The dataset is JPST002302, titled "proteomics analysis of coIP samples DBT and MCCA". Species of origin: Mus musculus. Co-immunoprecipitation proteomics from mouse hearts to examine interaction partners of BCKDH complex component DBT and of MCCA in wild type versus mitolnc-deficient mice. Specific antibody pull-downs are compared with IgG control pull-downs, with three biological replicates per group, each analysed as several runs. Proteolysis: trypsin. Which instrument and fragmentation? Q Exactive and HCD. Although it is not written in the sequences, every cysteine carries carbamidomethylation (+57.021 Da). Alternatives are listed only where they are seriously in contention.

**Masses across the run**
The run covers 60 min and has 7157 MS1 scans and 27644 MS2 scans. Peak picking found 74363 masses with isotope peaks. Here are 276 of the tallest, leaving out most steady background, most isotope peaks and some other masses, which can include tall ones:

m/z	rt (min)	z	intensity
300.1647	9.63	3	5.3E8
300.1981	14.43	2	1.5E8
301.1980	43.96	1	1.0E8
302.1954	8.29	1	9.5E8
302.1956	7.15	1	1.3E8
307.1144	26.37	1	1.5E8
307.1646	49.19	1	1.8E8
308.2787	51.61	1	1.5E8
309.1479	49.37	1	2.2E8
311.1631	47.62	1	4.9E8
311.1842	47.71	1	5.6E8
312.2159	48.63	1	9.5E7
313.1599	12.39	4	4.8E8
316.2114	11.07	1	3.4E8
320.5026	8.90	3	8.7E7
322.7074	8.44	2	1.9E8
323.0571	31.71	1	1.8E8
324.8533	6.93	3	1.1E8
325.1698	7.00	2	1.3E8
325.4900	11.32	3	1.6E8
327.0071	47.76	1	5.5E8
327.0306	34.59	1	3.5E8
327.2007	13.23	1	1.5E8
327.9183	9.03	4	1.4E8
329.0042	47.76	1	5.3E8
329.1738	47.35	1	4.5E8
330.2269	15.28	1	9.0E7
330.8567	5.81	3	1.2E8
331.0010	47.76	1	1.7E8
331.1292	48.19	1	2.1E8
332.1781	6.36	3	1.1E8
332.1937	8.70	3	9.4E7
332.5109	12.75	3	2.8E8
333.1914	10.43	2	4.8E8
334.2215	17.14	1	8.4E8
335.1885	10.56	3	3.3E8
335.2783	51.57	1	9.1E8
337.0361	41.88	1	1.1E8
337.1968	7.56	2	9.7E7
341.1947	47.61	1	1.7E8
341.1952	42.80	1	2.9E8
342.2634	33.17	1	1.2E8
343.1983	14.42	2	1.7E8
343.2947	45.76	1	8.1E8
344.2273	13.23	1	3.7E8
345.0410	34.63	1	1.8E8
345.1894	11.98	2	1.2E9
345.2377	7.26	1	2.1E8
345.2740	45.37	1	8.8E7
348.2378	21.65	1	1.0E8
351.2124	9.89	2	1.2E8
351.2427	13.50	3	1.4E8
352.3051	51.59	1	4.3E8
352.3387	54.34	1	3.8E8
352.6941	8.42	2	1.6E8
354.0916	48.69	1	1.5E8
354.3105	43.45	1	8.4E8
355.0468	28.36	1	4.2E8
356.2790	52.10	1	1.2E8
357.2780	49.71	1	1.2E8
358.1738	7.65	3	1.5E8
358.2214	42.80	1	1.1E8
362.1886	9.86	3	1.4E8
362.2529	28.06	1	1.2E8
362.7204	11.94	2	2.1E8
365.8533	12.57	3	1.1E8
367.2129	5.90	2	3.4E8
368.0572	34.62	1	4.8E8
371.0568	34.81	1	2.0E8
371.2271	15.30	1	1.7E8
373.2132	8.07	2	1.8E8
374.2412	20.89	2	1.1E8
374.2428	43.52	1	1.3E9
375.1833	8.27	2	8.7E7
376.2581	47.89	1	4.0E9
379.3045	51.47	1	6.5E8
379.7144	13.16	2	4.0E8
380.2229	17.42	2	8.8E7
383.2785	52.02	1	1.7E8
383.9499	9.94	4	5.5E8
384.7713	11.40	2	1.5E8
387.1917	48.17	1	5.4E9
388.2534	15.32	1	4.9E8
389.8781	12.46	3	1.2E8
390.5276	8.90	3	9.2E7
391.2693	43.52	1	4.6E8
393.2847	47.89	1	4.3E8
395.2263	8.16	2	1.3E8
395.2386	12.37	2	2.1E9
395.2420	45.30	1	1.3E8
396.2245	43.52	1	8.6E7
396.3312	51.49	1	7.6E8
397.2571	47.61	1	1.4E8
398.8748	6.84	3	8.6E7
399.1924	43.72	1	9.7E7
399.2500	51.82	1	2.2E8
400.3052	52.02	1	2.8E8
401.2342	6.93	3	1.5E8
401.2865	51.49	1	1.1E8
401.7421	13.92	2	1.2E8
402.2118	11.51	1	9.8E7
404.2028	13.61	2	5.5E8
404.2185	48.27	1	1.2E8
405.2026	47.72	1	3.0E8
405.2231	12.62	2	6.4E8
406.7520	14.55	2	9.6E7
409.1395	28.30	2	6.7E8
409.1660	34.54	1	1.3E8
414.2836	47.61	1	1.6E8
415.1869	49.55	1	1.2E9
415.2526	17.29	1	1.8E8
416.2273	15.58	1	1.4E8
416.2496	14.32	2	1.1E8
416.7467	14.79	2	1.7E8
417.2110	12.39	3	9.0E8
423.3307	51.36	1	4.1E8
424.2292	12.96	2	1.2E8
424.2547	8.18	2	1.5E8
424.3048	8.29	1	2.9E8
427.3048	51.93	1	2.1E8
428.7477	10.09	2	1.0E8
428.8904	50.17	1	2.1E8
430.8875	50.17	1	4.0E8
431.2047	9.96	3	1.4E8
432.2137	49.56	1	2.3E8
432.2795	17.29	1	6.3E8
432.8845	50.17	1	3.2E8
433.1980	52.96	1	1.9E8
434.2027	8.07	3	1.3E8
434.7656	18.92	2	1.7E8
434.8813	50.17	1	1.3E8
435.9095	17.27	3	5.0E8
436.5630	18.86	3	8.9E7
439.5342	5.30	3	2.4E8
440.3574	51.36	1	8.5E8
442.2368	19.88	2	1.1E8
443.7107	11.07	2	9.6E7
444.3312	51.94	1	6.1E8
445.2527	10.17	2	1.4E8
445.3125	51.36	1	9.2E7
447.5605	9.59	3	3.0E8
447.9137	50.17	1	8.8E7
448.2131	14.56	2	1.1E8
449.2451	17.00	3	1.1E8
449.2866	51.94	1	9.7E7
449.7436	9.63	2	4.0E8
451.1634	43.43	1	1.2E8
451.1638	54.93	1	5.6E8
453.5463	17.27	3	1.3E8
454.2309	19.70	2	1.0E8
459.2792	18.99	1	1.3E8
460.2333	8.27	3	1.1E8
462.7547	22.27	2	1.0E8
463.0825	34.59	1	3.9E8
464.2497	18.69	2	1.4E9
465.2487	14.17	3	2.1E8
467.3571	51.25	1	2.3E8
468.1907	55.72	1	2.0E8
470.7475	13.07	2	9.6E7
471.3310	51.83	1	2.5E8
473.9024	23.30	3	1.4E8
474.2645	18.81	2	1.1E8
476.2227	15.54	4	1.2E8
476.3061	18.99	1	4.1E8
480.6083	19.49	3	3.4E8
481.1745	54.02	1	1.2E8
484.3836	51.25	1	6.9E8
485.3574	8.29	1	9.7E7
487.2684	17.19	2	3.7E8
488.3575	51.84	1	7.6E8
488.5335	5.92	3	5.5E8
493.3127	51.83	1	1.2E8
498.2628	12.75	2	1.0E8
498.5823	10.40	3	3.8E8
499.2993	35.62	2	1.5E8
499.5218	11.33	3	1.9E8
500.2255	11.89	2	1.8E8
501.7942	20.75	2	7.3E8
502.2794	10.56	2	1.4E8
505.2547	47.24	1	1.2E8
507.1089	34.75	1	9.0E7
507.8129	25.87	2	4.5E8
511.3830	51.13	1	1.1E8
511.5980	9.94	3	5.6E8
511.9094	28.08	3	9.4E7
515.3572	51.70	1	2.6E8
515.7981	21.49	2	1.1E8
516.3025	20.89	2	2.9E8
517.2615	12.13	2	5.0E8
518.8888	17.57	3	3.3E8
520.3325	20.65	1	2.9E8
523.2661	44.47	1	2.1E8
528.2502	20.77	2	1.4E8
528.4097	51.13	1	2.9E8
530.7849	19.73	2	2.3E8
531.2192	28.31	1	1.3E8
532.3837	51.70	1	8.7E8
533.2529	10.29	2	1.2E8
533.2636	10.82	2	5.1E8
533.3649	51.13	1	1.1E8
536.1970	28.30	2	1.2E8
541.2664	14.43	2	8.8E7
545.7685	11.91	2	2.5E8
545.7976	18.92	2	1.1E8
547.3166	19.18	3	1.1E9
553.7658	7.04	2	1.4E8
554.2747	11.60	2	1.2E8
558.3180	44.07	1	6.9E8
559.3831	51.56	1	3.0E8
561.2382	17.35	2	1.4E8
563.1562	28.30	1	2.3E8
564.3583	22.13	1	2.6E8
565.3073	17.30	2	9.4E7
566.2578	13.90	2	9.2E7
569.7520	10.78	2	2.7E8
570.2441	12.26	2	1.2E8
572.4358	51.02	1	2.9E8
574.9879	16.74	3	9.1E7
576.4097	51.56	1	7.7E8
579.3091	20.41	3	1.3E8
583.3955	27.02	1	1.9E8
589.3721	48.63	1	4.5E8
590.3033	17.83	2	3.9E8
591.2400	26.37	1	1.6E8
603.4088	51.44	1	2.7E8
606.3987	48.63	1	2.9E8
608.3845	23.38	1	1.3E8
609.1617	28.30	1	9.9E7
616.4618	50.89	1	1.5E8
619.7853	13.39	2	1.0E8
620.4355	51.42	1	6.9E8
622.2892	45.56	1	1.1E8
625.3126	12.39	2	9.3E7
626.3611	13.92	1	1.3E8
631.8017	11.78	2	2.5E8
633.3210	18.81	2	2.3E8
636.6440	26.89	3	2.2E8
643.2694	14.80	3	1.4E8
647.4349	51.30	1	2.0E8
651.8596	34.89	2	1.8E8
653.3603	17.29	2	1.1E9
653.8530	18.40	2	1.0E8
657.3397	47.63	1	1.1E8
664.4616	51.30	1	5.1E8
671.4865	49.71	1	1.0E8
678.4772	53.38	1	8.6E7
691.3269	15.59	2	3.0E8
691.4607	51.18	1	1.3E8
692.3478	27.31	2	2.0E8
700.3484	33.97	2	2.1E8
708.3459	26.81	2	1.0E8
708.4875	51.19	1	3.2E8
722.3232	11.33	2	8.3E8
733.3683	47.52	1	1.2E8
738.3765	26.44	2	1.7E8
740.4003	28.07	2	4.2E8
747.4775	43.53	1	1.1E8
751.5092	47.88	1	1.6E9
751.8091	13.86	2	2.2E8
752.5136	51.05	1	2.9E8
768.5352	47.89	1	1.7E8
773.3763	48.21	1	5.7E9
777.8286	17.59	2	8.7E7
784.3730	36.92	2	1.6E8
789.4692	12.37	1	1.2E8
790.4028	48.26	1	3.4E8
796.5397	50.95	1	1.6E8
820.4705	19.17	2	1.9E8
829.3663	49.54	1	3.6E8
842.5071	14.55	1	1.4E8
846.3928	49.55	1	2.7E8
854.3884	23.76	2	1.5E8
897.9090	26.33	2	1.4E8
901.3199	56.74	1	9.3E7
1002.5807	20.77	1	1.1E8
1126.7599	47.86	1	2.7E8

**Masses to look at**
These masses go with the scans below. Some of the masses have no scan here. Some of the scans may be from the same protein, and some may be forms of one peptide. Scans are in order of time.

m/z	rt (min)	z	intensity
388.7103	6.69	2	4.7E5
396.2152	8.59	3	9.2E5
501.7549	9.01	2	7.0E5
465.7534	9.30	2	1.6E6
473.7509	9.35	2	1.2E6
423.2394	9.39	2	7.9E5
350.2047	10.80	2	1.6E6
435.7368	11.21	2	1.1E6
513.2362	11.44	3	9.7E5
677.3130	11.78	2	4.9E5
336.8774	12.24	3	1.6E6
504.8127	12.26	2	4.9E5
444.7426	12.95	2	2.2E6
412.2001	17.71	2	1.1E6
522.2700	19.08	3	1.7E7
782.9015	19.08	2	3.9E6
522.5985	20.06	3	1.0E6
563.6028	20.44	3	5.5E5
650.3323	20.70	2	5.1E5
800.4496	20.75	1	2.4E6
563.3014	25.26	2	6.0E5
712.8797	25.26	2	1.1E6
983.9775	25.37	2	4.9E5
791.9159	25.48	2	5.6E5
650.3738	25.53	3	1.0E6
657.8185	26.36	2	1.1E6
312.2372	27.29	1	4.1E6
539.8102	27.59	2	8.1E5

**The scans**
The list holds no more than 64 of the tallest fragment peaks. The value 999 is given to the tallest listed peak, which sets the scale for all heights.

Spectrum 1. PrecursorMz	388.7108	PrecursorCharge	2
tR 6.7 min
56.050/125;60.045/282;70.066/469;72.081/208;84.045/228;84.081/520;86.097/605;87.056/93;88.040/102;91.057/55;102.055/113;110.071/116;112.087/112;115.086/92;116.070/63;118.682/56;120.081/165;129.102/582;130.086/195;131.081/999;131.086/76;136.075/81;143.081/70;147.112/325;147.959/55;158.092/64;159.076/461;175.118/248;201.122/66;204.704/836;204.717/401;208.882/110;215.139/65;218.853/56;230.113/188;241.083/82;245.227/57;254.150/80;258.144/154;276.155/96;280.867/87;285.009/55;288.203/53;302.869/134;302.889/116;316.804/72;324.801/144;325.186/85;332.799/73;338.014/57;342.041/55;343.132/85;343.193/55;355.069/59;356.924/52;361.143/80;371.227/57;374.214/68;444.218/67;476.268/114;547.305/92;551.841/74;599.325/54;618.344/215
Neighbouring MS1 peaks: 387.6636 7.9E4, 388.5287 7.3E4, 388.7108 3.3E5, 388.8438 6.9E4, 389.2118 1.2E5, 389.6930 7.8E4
Annotated peaks: y1 +K = 147.112, y2 +E = 276.155, y4 +SL = 476.268, y5 +A = 547.305, y6 +A = 618.344, b2 +SA = 159.076, b3 +A = 230.113, y1-H2O = 129.102, y1-NH3 = 130.086, y2-H2O = 258.144, y3-H2O = 371.227, a1 = 60.045, a2 = 131.081, imm E-H2O = 84.045, imm K-NH3 = 84.081, imm L/I = 86.097, imm E = 102.055
Assignment: SAAASLEK, probability 95%
Source protein: Titin (Ttn, A2ASS6)

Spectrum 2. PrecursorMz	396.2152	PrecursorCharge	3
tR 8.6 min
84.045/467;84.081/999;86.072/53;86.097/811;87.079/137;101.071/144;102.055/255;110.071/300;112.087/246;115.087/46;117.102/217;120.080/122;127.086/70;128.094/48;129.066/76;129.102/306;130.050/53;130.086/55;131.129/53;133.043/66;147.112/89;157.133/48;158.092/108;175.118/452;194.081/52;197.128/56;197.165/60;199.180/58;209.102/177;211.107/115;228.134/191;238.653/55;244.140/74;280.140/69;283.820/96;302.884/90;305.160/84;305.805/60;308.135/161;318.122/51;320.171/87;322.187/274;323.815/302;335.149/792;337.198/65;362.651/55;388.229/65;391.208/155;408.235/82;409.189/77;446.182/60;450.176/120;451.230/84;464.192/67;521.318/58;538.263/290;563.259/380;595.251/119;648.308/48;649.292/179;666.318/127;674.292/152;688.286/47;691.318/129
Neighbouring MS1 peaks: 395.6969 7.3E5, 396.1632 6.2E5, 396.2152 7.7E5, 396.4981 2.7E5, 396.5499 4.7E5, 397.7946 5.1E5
Annotated peaks: y1 +R = 175.118, y2 +F = 322.187, y3 +E = 451.230, y4 +S = 538.263, y5 +Q = 666.318, b3 +KAH = 337.198, b4 +A = 408.235, b5 +L = 521.318, y1-NH3 = 158.092, y2-NH3 = 305.160, y5-H2O = 648.308, y5-NH3 = 649.292, b3-NH3 = 320.171, b4-NH3 = 391.208, internal-AHA = 280.140, imm E-H2O = 84.045, imm K-NH3 = 84.081, imm L/I = 86.097, imm Q = 101.071, imm E = 102.055, imm H = 110.071, imm R-NH3 = 112.087, imm F = 120.080
Assignment: KAHALQSEFR, probability 99%
Source protein: Nebulin-related-anchoring protein (Nrap, Q80XB4)

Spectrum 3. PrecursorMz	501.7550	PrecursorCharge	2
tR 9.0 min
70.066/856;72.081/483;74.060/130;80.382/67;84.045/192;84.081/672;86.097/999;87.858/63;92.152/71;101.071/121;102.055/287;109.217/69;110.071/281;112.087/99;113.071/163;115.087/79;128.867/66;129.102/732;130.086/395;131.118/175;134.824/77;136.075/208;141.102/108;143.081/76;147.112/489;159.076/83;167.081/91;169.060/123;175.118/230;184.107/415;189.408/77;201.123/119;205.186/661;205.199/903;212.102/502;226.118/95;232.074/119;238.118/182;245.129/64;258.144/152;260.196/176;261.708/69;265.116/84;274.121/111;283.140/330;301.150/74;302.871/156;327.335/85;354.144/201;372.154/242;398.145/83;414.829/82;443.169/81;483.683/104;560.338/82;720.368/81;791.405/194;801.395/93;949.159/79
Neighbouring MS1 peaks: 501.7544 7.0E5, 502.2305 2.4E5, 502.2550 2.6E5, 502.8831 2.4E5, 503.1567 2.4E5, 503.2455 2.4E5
Annotated peaks: y1 +K = 147.112, y2 +I = 260.196, y5 +NSV = 560.338, y6 +C = 720.368, y7 +A = 791.405, b2 +[+26.0157]-AN = 212.102, b3 +A = 283.140, b4 +C = 443.169, y1-H2O = 129.102, y1-NH3 = 130.086, a1 = 70.066, a2 = 184.107, internal-NSV = 301.150, imm V = 72.081, imm K-NH3 = 84.081, imm L/I = 86.097
Assignment: [+26.0157]-ANACNSVIK, probability 90%
Source protein: Sarcoplasmic/endoplasmic reticulum calcium ATPase 2 (Atp2a2, O55143)

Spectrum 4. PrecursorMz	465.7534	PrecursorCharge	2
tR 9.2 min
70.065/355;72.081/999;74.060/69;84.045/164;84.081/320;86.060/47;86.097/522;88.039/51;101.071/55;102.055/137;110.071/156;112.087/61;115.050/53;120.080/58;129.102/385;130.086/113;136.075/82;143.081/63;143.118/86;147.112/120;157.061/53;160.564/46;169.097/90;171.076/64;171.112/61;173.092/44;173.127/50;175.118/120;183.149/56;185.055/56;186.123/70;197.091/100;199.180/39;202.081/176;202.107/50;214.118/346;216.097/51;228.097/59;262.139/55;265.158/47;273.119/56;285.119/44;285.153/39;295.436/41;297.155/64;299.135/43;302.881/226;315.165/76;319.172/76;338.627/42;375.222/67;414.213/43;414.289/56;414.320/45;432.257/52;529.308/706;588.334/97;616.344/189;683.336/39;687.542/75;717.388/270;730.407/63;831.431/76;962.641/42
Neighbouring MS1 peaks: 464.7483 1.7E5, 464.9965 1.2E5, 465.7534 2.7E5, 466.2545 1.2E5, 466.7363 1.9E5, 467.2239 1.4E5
Annotated peaks: y1 +R = 175.118, y3 +SG = 319.172, y4 +I = 432.257, y5 +P = 529.308, y5++ = 265.158, y6 +S = 616.344, y7 +T = 717.388, y8 +N = 831.431, b2 +VN = 214.118, b3 +T = 315.165, b2-NH3 = 197.091, b3-H2O = 297.155, a2 = 186.123, internal-NT = 216.097, imm P = 70.065, imm V = 72.081, imm T = 74.060, imm L/I = 86.097, imm R-NH3 = 112.087
Assignment: VNTSPISGR, probability 99%
Source protein: Titin (Ttn, A2ASS6)

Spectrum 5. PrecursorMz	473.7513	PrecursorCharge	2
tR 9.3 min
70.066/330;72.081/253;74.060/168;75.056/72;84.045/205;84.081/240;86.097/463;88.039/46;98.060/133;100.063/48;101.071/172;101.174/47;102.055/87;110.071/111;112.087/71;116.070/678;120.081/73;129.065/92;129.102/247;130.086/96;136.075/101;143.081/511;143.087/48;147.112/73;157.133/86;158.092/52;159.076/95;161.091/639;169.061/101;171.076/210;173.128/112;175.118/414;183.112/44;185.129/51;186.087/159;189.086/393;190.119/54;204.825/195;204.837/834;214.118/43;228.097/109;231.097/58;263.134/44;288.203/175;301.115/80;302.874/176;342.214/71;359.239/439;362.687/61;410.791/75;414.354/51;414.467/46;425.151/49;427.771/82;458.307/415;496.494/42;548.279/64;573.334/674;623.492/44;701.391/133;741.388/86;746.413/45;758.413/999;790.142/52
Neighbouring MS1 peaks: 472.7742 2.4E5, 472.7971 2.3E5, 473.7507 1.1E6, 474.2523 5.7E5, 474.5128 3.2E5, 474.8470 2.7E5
Annotated peaks: y1 +R = 175.118, y2 +L = 288.203, y3 +A = 359.239, y4 +V = 458.307, y5 +D = 573.334, y6 +Q = 701.391, y7 +G = 758.413, b2 +ST = 189.086, y1-NH3 = 158.092, y3-NH3 = 342.214, y7-NH3 = 741.388, b2-H2O = 171.076, b3-H2O = 228.097, a2 = 161.091, internal-AL-CO = 157.133, internal-TG = 159.076, internal-AL = 185.129, internal-GQ = 186.087, internal-GQD = 301.115, imm V = 72.081, imm T = 74.060, imm Q-NH3 = 84.045, imm L/I = 86.097, imm D = 88.039, imm Q = 101.071, imm R-NH3 = 112.087
Assignment: STGQDVALR, probability 99%
Source protein: Titin (Ttn, A2ASS6)

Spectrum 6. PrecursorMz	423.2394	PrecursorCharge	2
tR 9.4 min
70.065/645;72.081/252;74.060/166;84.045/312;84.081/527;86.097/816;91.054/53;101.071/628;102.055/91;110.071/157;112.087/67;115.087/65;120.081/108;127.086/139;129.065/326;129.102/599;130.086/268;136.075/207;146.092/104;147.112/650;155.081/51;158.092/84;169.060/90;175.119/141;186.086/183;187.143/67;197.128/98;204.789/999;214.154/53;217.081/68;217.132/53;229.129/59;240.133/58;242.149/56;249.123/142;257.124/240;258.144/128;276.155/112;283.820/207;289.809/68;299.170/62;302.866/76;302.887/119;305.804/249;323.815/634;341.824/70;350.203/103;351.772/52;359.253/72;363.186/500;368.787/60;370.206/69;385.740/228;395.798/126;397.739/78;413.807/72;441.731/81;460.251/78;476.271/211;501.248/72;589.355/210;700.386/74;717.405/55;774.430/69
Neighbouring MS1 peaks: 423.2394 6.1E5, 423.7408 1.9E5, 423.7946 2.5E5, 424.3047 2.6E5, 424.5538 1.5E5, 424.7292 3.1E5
Annotated peaks: y1 +K = 147.112, y2 +E = 276.155, y3 +S = 363.186, y4 +I = 476.271, y5 +L = 589.355, y6 +Q = 717.405, y7 +G = 774.430, b2 +AG = 129.065, b3 +Q = 257.124, b4 +L = 370.206, y1-H2O = 129.102, y1-NH3 = 130.086, y2-H2O = 258.144, y6-NH3 = 700.386, y6-H2O++ = 350.203, a2 = 101.071, a3 = 229.129, internal-GQL = 299.170, imm E-H2O = 84.045, imm K-NH3 = 84.081, imm L/I = 86.097, imm E = 102.055
Assignment: AGQLISEK, probability 99%
Source protein: Nebulin-related-anchoring protein (Nrap, Q80XB4)

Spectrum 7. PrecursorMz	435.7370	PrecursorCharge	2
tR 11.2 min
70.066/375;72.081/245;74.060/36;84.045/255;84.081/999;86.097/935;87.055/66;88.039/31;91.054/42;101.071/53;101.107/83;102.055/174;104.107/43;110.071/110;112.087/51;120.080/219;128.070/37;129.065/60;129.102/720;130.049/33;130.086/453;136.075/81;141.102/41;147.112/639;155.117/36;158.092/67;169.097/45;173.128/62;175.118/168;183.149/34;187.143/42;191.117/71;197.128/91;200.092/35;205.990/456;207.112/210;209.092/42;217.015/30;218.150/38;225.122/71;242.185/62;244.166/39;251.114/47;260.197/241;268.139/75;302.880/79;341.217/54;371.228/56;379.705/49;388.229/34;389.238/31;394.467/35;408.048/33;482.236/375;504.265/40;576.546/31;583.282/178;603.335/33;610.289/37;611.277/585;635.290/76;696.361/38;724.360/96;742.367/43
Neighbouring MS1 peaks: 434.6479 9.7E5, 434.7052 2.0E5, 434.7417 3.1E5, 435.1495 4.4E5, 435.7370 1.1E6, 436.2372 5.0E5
Annotated peaks: y1 +K = 147.112, y2 +L = 260.197, y3 +E = 389.238, y4 +D = 504.265, y5 +V = 603.335, b2 +[-17.0265]-QR = 268.139, b4 +VD = 482.236, b5 +E = 611.277, b6 +L = 724.360, y1-H2O = 129.102, y1-NH3 = 130.086, y2-H2O = 242.185, y3-H2O = 371.228, b2-NH3 = 251.114, a1 = 84.045, a5 = 583.282, a6 = 696.361, imm V = 72.081, imm K-NH3 = 84.081, imm L/I = 86.097, imm D = 88.039, imm Q = 101.071, imm K = 101.107, imm E = 102.055, imm R-NH3 = 112.087
Assignment: [-17.0265]-QRVDELK, probability 99%
Source protein: Nebulin-related-anchoring protein (Nrap, Q80XB4)

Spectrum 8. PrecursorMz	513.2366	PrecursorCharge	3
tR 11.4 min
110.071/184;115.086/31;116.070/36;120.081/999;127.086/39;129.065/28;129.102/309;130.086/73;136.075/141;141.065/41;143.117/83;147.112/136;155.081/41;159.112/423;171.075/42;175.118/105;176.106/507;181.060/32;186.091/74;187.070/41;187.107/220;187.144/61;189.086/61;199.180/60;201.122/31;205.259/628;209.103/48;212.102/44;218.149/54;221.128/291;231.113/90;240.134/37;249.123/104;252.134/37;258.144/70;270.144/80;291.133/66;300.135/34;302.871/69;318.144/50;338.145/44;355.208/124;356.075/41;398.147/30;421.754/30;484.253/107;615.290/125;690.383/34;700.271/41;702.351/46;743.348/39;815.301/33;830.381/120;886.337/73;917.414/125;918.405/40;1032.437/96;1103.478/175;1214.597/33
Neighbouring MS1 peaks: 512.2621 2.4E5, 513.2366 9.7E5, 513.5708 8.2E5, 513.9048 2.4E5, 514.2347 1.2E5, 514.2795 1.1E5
Annotated peaks: y1 +K = 147.112, y2 +A = 218.149, y3 +H = 355.208, y4 +E = 484.253, y5 +M = 615.290, y6 +Q = 743.348, y7 +S = 830.381, y8 +S = 917.414, y9 +D = 1032.437, y10 +A = 1103.478, b2 +FT = 249.123, y1-H2O = 129.102, y1-NH3 = 130.086, y2-NH3 = 201.122, b2-H2O = 231.113, b3-H2O = 318.144, a2 = 221.128, internal-SV-CO = 159.112, internal-TS-H2O = 171.075, internal-AD = 187.070, internal-SV = 187.107, internal-TS = 189.086, internal-HA = 209.103, internal-SVA-H2O = 240.134, internal-SVA = 258.144, internal-EHA = 338.145, internal-MEH = 398.147, imm H = 110.071, imm F = 120.081
Assignment: FTSVADSSQMEHAK, probability 99%
Source protein: Nebulin-related-anchoring protein (Nrap, Q80XB4)

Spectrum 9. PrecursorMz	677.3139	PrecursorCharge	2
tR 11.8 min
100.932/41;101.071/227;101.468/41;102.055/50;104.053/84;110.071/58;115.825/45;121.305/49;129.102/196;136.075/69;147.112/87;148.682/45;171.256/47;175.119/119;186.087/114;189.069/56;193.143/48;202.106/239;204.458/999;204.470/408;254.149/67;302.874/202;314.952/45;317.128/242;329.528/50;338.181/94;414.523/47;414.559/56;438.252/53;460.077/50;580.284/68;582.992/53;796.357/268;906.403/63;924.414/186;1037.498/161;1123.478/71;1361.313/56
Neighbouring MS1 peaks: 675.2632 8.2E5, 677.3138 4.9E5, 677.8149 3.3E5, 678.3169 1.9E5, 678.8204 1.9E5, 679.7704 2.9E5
Annotated peaks: y1 +R = 175.119, y2 +Y = 338.181, y4 +NQ = 580.284, y6 +SE = 796.357, y7 +Q = 924.414, y8 +L = 1037.498, b2 +MG = 189.069, b3 +Q = 317.128, y7-H2O = 906.403, imm Q = 101.071, imm E = 102.055, imm M = 104.053, imm Y = 136.075
Assignment: MGQLQSENQYR, probability 99%
Source protein: Nebulin-related-anchoring protein (Nrap, Q80XB4)

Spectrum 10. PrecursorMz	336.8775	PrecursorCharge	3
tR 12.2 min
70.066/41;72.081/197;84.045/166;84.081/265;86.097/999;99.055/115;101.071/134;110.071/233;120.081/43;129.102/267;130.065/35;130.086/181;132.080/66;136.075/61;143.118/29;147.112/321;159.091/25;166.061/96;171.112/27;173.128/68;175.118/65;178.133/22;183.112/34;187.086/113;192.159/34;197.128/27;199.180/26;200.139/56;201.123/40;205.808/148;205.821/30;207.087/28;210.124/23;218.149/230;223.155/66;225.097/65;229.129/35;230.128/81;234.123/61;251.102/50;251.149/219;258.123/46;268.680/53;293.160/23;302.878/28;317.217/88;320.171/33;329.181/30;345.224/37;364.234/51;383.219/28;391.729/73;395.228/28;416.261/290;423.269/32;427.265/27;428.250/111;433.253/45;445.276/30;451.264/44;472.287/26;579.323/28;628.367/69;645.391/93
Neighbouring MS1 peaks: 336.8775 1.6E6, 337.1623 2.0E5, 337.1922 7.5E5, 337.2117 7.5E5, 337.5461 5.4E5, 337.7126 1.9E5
Annotated peaks: y1 +K = 147.112, y2 +A = 218.149, y3 +V = 317.217, y4 +Q = 445.276, y6 +SL = 645.391, y7++ +H = 391.729, b3 +LLH = 364.234, b4 +S = 451.264, y1-H2O = 129.102, y1-NH3 = 130.086, y2-H2O = 200.139, y2-NH3 = 201.123, y4-H2O = 427.265, y4-NH3 = 428.250, y6-NH3 = 628.367, y7-NH3++ = 383.219, b4-H2O = 433.253, a2 = 199.180, a4 = 423.269, internal-VA-CO = 143.118, internal-VA = 171.112, internal-HS-H2O = 207.087, internal-LH-CO = 223.155, internal-HS = 225.097, internal-LH = 251.149, internal-SLQ = 329.181, imm V = 72.081, imm Q-NH3 = 84.045, imm K-NH3 = 84.081, imm L/I = 86.097, imm Q = 101.071, imm H = 110.071
Assignment: LLHSLQVAK, probability 99%
Source protein: Nebulin-related-anchoring protein (Nrap, Q80XB4)

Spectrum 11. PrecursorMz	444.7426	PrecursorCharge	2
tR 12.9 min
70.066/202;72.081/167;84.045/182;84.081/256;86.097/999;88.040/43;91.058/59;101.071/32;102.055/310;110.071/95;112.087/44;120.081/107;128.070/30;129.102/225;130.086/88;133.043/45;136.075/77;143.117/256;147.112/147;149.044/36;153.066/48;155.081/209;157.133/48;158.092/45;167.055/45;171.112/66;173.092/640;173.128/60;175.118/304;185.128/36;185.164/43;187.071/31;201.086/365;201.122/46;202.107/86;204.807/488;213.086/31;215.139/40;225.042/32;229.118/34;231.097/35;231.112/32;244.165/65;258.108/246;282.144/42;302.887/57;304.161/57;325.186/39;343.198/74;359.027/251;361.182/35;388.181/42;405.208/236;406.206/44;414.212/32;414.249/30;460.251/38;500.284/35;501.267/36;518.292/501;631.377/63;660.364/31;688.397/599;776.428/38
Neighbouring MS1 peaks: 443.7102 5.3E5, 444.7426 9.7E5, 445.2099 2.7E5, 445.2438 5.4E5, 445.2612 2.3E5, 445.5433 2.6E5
Annotated peaks: y1 +R = 175.118, y2 +E = 304.161, y3 +T = 405.208, y4 +L = 518.292, y5 +I = 631.377, y6 +G = 688.397, b2 +AE = 201.086, b3 +G = 258.108, y1-NH3 = 158.092, y3-NH3 = 388.181, y4-H2O = 500.284, y4-NH3 = 501.267, a2 = 173.092, internal-GI-CO = 143.117, internal-GI = 171.112, internal-EG = 187.071, internal-TE-H2O = 213.086, internal-LT = 215.139, internal-TE = 231.097, imm E-H2O = 84.045, imm L/I = 86.097, imm E = 102.055, imm R-NH3 = 112.087
Assignment: AEGILTER, probability 99%
Source protein: Titin (Ttn, A2ASS6)

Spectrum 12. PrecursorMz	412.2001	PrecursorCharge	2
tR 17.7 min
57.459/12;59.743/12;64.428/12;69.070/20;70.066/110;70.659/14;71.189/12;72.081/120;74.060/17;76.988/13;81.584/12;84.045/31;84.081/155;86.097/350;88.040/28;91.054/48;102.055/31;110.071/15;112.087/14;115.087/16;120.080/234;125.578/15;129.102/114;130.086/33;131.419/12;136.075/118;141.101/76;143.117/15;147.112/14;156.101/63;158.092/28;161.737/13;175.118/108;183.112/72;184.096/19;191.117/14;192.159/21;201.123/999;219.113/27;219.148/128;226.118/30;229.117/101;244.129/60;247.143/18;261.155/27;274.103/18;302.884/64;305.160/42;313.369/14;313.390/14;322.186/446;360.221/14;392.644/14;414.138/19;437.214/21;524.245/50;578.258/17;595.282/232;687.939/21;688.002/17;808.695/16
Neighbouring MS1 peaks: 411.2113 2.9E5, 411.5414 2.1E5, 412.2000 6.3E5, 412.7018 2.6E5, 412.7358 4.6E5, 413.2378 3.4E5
Annotated peaks: y1 +R = 175.118, y2 +F = 322.186, y3 +D = 437.214, y4 +S = 524.245, y5 +A = 595.282, b2 +DI = 229.117, y1-NH3 = 158.092, y2-NH3 = 305.160, y5-NH3 = 578.258, a1 = 88.040, a2 = 201.123, internal-ASD = 274.103, imm L/I = 86.097, imm R-NH3 = 112.087, imm F = 120.080
Assignment: DIASDFR, probability 98%
Source protein: Nebulin-related-anchoring protein (Nrap, Q80XB4)

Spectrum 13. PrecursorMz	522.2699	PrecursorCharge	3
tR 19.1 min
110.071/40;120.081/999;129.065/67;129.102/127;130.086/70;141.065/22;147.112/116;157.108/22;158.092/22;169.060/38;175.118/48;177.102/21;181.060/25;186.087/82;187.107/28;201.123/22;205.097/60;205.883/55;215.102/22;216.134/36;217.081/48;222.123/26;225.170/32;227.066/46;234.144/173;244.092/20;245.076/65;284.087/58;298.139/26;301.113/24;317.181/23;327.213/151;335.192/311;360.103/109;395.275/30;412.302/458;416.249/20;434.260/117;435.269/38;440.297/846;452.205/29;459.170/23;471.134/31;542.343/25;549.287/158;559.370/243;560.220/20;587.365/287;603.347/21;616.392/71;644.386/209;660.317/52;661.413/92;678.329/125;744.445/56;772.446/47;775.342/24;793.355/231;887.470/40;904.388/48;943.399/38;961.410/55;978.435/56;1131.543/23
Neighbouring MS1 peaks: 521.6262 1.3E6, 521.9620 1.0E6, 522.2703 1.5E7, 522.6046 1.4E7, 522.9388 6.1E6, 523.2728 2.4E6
Annotated peaks: y1 +K = 147.112, y2 +S = 234.144, y3 +T = 335.192, y4 +V = 434.260, y5 +D = 549.287, y6 +E = 678.329, y7 +D = 793.355, y9 +GQ = 978.435, b3 +RIG = 327.213, b4 +I = 440.297, b5 +F = 587.365, b6 +G = 644.386, b7 +Q = 772.446, b8 +D = 887.470, b10 +ED = 1131.543, y1-H2O = 129.102, y1-NH3 = 130.086, y2-H2O = 216.134, y3-H2O = 317.181, y4-H2O = 416.249, y6-H2O = 660.317, y7-H2O = 775.342, y8-NH3 = 904.388, y8-H2O++ = 452.205, y9-NH3 = 961.410, a4 = 412.302, a5 = 559.370, a6 = 616.392, a7 = 744.445, internal-GQ-CO = 158.092, internal-FG-CO = 177.102, internal-GQ = 186.087, internal-DV-CO = 187.107, internal-VT = 201.123, internal-FG = 205.097, internal-DV = 215.102, internal-DE-CO = 217.081, internal-DE-H2O = 227.066, internal-QD = 244.092, internal-DE = 245.076, internal-GQD = 301.113, internal-DED = 360.103, internal-DEDV = 459.170, imm F = 120.081
Assignment: RIGIFGQDEDVTSK, probability 99%
Source protein: Sarcoplasmic/endoplasmic reticulum calcium ATPase 2 (Atp2a2, O55143)

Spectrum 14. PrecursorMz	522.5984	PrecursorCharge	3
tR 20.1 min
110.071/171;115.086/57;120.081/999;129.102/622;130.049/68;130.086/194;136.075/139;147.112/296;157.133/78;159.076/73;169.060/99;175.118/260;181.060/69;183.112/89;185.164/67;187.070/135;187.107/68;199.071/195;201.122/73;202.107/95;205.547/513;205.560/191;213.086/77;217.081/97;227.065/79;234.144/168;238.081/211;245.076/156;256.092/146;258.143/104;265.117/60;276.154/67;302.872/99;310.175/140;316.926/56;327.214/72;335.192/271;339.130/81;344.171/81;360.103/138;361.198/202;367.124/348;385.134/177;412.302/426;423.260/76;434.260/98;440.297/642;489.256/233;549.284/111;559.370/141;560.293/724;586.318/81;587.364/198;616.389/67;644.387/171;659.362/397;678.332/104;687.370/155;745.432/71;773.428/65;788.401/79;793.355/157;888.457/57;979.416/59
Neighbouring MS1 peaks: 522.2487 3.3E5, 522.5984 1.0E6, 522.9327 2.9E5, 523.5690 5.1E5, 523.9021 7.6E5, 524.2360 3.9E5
Compared with scan 13, this peptide measures about 0.99 Da heavier. Shared peaks include scan 13's b6, y1, y2, y3, y4, y5, y6 and y7. Moved by the same mass: scan 13's b7 to 773.428, b8 to 888.457, y9 to 979.416.
Annotated peaks: y1 +K = 147.112, y2 +S = 234.144, y3 +T = 335.192, y4 +V = 434.260, y5 +D = 549.284, y6 +E = 678.332, y7 +D = 793.355, y9 +GQ[+0.9840] = 979.416, b3 +RIG = 327.214, b4 +I = 440.297, b5 +F = 587.364, b6 +G = 644.387, b7 +Q[+0.9840] = 773.428, b8 +D = 888.457, y1-H2O = 129.102, y1-NH3 = 130.086, a4 = 412.302, a5 = 559.370, a6 = 616.389, a7 = 745.432, internal-DED = 360.103, imm F = 120.081
Assignment: RIGIFGQ[+0.9840]DEDVTSK, probability 99%
Source protein: Sarcoplasmic/endoplasmic reticulum calcium ATPase 2 (Atp2a2, O55143)

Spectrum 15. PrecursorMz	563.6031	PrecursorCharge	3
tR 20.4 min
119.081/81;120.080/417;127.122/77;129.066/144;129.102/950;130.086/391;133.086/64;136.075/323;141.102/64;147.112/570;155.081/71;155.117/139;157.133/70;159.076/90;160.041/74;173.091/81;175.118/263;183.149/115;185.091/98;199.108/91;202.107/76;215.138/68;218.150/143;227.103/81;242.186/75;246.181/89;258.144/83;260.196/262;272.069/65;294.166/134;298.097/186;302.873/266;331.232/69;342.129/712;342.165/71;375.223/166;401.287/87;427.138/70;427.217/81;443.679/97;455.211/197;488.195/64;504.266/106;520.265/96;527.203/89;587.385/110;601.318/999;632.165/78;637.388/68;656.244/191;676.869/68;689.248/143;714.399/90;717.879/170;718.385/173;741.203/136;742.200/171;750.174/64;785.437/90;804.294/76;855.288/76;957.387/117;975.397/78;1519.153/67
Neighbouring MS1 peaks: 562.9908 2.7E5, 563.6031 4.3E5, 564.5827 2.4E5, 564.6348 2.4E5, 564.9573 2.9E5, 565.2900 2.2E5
Annotated peaks: y1 +K = 147.112, y2 +L = 260.196, y3 +D = 375.223, y4 +E = 504.266, y5 +P = 601.318, y6 +L = 714.399, y7 +A = 785.437, b4 = 527.203, b5 +E = 656.244, b8 +FTA = 975.397, y1-H2O = 129.102, y1-NH3 = 130.086, y2-H2O = 242.186, b7-H2O++ = 443.679, b8-H2O = 957.387, internal-PED = 342.129, internal-CHE = 427.138, internal-LPED = 455.211, imm F = 120.080
Assignment: TQCHEFTALPEDLK, probability 99%
Source protein: Nebulin-related-anchoring protein (Nrap, Q80XB4)

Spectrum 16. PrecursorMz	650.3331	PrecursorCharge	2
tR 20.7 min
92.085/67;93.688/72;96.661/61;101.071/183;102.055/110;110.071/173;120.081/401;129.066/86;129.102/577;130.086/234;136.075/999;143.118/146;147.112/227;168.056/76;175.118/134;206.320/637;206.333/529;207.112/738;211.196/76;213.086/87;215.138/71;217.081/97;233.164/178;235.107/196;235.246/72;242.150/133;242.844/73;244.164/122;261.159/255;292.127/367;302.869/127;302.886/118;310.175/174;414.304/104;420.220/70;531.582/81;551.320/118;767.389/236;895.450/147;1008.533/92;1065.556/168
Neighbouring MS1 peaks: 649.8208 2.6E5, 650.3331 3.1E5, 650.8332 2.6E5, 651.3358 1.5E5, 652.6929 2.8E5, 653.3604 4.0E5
Annotated peaks: y1 +K = 147.112, y2 +Y = 310.175, y4 +LQ = 551.320, y6 +SE = 767.389, y7 +Q = 895.450, y8 +L = 1008.533, y9 +G = 1065.556, b2 +AY = 235.107, b3 +G = 292.127, y1-H2O = 129.102, y1-NH3 = 130.086, y3-H2O = 420.220, a2 = 207.112, internal-SE = 217.081, internal-LQ = 242.150, imm Q = 101.071, imm E = 102.055, imm Y = 136.075
Assignment: AYGLQSELQYK, probability 99%
Source protein: Nebulin-related-anchoring protein (Nrap, Q80XB4)

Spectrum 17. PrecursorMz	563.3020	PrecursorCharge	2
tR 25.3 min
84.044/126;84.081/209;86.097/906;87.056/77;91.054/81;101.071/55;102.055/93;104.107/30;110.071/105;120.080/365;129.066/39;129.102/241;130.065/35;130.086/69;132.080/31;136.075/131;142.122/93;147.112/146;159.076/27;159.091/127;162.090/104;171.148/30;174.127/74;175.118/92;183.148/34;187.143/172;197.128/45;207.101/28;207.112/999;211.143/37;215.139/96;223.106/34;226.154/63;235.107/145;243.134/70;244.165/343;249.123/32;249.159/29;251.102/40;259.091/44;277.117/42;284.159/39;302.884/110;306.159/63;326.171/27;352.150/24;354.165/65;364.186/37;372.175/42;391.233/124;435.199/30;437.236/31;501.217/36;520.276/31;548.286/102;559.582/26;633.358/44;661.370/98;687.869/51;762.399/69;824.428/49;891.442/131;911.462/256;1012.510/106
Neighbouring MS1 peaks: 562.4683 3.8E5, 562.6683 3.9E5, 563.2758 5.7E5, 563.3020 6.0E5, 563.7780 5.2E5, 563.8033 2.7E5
Annotated peaks: y1 +R = 175.118, y2 +M = 306.159, y3 +E = 435.199, y4 +L = 548.286, y5 +L = 661.370, y6 +Y = 824.428, y7 +S = 911.462, y8 +T = 1012.510, b2 +IT = 215.139, b2-H2O = 197.128, b3-H2O = 284.159, a2 = 187.143, internal-TSY = 352.150, internal-SYL = 364.186, imm E-H2O = 84.044, imm L/I = 86.097, imm E = 102.055, imm Y = 136.075
Assignment: ITSYLLEMR, probability 99%
Source protein: Titin (Ttn, A2ASS6)

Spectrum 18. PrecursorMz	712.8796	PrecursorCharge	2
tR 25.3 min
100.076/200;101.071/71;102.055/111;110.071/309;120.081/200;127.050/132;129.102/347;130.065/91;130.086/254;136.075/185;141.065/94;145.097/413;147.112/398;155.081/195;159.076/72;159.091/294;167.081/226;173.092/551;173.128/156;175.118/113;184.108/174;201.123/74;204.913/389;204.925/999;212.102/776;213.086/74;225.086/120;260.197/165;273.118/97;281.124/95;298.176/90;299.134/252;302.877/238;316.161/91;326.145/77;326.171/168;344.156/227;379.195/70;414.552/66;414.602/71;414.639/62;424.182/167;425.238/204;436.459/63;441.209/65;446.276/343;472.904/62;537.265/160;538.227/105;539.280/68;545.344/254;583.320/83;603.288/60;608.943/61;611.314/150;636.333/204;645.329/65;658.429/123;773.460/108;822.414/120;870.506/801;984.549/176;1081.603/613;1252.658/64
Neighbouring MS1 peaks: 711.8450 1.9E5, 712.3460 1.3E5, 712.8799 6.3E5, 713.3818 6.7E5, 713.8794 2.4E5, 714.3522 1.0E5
Annotated peaks: y1 +K = 147.112, y2 +L = 260.197, y3 +W = 446.276, y4 +V = 545.344, y5 +I = 658.429, y6 +D = 773.460, y7 +P = 870.506, y8 +N = 984.549, y9 +P = 1081.603, y11 +GN = 1252.658, b2 +AT = 173.092, b4 +GN = 344.156, b5 +P = 441.209, y1-H2O = 129.102, y1-NH3 = 130.086, b2-H2O = 155.081, b3-H2O = 212.102, b4-H2O = 326.145, b5-NH3 = 424.182, b6-NH3 = 538.227, a2 = 145.097, a4 = 316.161, internal-TG-H2O = 141.065, internal-TG = 159.076, internal-PD = 213.086, internal-TGN = 273.118, internal-PDI = 326.171, internal-PDIV = 425.238, internal-PNPDI = 537.265, internal-PDIVW = 611.314, internal-PNPDIV = 636.333, imm W = 159.091
Assignment: ATGNPNPDIVWLK, probability 99%
Source protein: Titin (Ttn, A2ASS6)

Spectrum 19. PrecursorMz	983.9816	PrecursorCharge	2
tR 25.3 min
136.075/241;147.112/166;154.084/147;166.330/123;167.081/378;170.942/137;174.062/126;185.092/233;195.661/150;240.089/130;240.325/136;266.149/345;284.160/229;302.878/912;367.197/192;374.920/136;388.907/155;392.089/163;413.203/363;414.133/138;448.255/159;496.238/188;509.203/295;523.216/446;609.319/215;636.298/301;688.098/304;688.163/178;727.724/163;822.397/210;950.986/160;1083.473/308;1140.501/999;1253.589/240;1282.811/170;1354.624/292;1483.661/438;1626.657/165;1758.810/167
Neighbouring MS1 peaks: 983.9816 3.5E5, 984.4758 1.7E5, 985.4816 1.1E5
Annotated peaks: -
Assignment: unidentified

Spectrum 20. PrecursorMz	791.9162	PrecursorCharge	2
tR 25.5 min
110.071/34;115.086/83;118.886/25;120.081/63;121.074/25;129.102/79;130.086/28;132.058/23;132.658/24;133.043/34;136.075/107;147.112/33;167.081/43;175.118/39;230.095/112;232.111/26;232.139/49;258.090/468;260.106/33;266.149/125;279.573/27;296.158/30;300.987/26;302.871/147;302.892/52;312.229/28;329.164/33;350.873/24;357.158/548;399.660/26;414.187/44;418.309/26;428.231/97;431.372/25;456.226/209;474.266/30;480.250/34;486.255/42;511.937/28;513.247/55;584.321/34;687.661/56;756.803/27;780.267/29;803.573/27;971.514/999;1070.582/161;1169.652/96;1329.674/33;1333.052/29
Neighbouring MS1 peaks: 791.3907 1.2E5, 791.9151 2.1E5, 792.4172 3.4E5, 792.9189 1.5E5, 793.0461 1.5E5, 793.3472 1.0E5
Annotated peaks: y1 +R = 175.118, y2 +G = 232.139, y4 +IE = 474.266, y9 = 971.514, y9++ = 486.255, y10 +V = 1070.582, y11 +V = 1169.652, y12 +C = 1329.674, b5 = 513.247, a2 = 129.102, internal-VPC = 357.158, internal-VPCV = 456.226, imm C(cam) = 133.043
Assignment: GVPCVVPGTLEIEGR, probability 99%
Source protein: Nebulin-related-anchoring protein (Nrap, Q80XB4)

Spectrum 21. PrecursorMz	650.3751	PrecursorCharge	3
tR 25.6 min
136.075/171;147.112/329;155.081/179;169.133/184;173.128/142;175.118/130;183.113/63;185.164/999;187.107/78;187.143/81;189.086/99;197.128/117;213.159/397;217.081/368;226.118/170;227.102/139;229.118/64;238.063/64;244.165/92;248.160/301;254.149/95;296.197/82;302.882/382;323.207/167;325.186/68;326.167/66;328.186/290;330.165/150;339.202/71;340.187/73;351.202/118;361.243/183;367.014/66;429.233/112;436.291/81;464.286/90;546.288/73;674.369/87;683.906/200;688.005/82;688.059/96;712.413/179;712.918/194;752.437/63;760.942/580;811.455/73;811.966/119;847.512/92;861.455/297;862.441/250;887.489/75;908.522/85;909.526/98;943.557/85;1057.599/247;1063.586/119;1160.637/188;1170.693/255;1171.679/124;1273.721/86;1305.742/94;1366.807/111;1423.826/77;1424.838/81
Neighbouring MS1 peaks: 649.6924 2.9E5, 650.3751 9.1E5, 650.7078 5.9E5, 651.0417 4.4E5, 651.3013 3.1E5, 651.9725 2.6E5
Annotated peaks: y1 +K = 147.112, y2 +T = 248.160, y3 +I = 361.243, y6 +PTD = 674.369, y8 +LR = 943.557, y9 +N = 1057.599, y12 +PVL = 1366.807, y12++ = 683.906, y13 +G = 1423.826, y13++ = 712.413, y14++ +P = 760.942, b2 +VL = 213.159, b3 +D = 328.186, b4 +T = 429.233, a2 = 185.164, internal-PG = 155.081, internal-PV-CO = 169.133, internal-DT-CO = 189.086, internal-PV = 197.128, internal-DT = 217.081, internal-LD = 229.118, internal-GPV = 254.149, internal-LDT = 330.165, internal-PGPV = 351.202, internal-PGPVL = 464.286, y13++ isotope = 712.918, y13 isotope = 1424.838
Assignment: VLDTPGPVLNLRPTDITK, probability 99%
Source protein: Titin (Ttn, A2ASS6)

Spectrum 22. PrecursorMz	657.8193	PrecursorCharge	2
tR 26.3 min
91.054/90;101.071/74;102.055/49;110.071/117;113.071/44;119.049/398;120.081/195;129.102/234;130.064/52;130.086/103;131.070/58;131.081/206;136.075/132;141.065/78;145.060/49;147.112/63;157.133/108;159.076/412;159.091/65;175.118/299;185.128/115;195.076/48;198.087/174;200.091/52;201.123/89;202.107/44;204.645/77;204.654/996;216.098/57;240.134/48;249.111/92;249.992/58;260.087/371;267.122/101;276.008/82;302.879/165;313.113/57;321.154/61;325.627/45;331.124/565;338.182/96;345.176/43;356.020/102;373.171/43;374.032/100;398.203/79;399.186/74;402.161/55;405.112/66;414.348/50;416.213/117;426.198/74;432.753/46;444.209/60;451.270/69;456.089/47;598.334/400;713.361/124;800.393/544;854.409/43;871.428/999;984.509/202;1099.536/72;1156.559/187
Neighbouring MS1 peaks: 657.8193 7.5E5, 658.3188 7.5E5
Annotated peaks: y1 +R = 175.118, y2 +Y = 338.182, y3 +L = 451.270, y4 +F = 598.334, y5 +D = 713.361, y6 +S = 800.393, y7 +A = 871.428, y8 +I = 984.509, y9 +D = 1099.536, y10 +G = 1156.559, b2 +AS = 159.076, b3 +G = 216.098, b4 +D = 331.124, b5 +I = 444.209, y2-NH3 = 321.154, y7-NH3 = 854.409, b2-H2O = 141.065, b3-H2O = 198.087, b4-H2O = 313.113, b5-H2O = 426.198, a2 = 131.081, a5 = 416.213, internal-SG = 145.060, internal-IA-CO = 157.133, internal-IA = 185.128, internal-SGD = 260.087, internal-SGDI = 373.171, imm F = 120.081, imm Y = 136.075
Assignment: ASGDIASDFLYR, probability 99%
Source protein: Nebulin-related-anchoring protein (Nrap, Q80XB4)

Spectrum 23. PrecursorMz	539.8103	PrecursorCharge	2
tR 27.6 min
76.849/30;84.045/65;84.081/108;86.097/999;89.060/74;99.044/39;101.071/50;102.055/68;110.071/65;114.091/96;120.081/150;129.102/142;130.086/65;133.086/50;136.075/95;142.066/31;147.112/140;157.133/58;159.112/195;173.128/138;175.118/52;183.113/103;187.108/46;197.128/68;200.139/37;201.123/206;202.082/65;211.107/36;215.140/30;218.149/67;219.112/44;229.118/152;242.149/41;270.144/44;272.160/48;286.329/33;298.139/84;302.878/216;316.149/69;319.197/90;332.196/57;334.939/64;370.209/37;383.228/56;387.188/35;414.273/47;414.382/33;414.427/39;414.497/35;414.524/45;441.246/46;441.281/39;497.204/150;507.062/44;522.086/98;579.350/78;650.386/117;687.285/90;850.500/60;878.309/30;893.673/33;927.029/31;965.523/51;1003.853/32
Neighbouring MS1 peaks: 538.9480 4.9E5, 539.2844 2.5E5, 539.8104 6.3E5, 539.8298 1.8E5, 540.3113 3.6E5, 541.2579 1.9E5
Annotated peaks: y1 +K = 147.112, y2 +A = 218.149, y3 +T = 319.197, y5 +FL = 579.350, y6 +A = 650.386, y8 +SL = 850.500, y9 +D = 965.523, b2 +LD = 229.118, b3 +S = 316.149, y1-H2O = 129.102, y1-NH3 = 130.086, y2-H2O = 200.139, y4-H2O = 414.273, b2-H2O = 211.107, b3-H2O = 298.139, a2 = 201.123, internal-LT-H2O = 197.128, internal-LT = 215.140, internal-AF = 219.112, internal-SLA = 272.160, internal-LAF = 332.196, internal-DSLA = 387.188, imm K-NH3 = 84.081, imm L/I = 86.097, imm F = 120.081
Assignment: LDSLAFLTAK, probability 99%
Source protein: Nebulin-related-anchoring protein (Nrap, Q80XB4)

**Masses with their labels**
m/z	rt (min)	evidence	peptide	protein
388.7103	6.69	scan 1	SAAASLEK	Ttn
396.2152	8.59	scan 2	KAHALQSEFR	Nrap
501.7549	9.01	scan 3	[+26.0157]-ANACNSVIK	Atp2a2
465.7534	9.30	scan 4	VNTSPISGR	Ttn
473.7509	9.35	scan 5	STGQDVALR	Ttn
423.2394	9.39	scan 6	AGQLISEK	Nrap
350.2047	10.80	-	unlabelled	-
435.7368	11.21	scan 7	[-17.0265]-QRVDELK	Nrap
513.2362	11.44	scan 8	FTSVADSSQMEHAK	Nrap
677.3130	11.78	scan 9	MGQLQSENQYR	Nrap
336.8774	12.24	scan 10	LLHSLQVAK	Nrap
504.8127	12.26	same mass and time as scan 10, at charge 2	LLHSLQVAK	Nrap
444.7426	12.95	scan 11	AEGILTER	Ttn
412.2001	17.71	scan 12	DIASDFR	Nrap
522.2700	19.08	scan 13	RIGIFGQDEDVTSK	Atp2a2
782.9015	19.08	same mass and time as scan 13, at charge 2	RIGIFGQDEDVTSK	Atp2a2
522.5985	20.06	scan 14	RIGIFGQ[+0.9840]DEDVTSK	Atp2a2
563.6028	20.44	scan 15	TQCHEFTALPEDLK	Nrap
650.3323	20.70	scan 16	AYGLQSELQYK	Nrap
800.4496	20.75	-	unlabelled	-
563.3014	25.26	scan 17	ITSYLLEMR	Ttn
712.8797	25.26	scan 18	ATGNPNPDIVWLK	Ttn
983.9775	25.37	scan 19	unlabelled	-
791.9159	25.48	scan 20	GVPCVVPGTLEIEGR	Nrap
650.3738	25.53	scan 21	VLDTPGPVLNLRPTDITK	Ttn
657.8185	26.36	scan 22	ASGDIASDFLYR	Nrap
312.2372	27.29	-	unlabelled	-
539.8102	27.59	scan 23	LDSLAFLTAK	Nrap

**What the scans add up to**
- Scans 1, 4, 5, 11, 17, 18 and 21: 7 peptides of Titin (Ttn, A2ASS6). These scans cover residues 1585-1597, 3977-3985, 22653-22670, 26933-26940, 29595-29603, 30366-30374 and 34800-34807 of its 35213 residues.
- Scans 2, 6, 7, 8, 9, 10, 12, 15, 16, 20, 22 and 23: 12 peptides of Nebulin-related-anchoring protein (Nrap, Q80XB4). These scans cover residues 599-607, 671-681, 706-713, 717-737, 799-808, 1175-1189, 1295-1306, 1334-1344, 1380-1393, 1399-1408 and 1541-1547 of its 1728 residues.
- Scans 3, 13 and 14: 2 peptides of Sarcoplasmic/endoplasmic reticulum calcium ATPase 2 (Atp2a2, O55143). These scans cover residues 468-476 and 637-650 of its 1044 residues.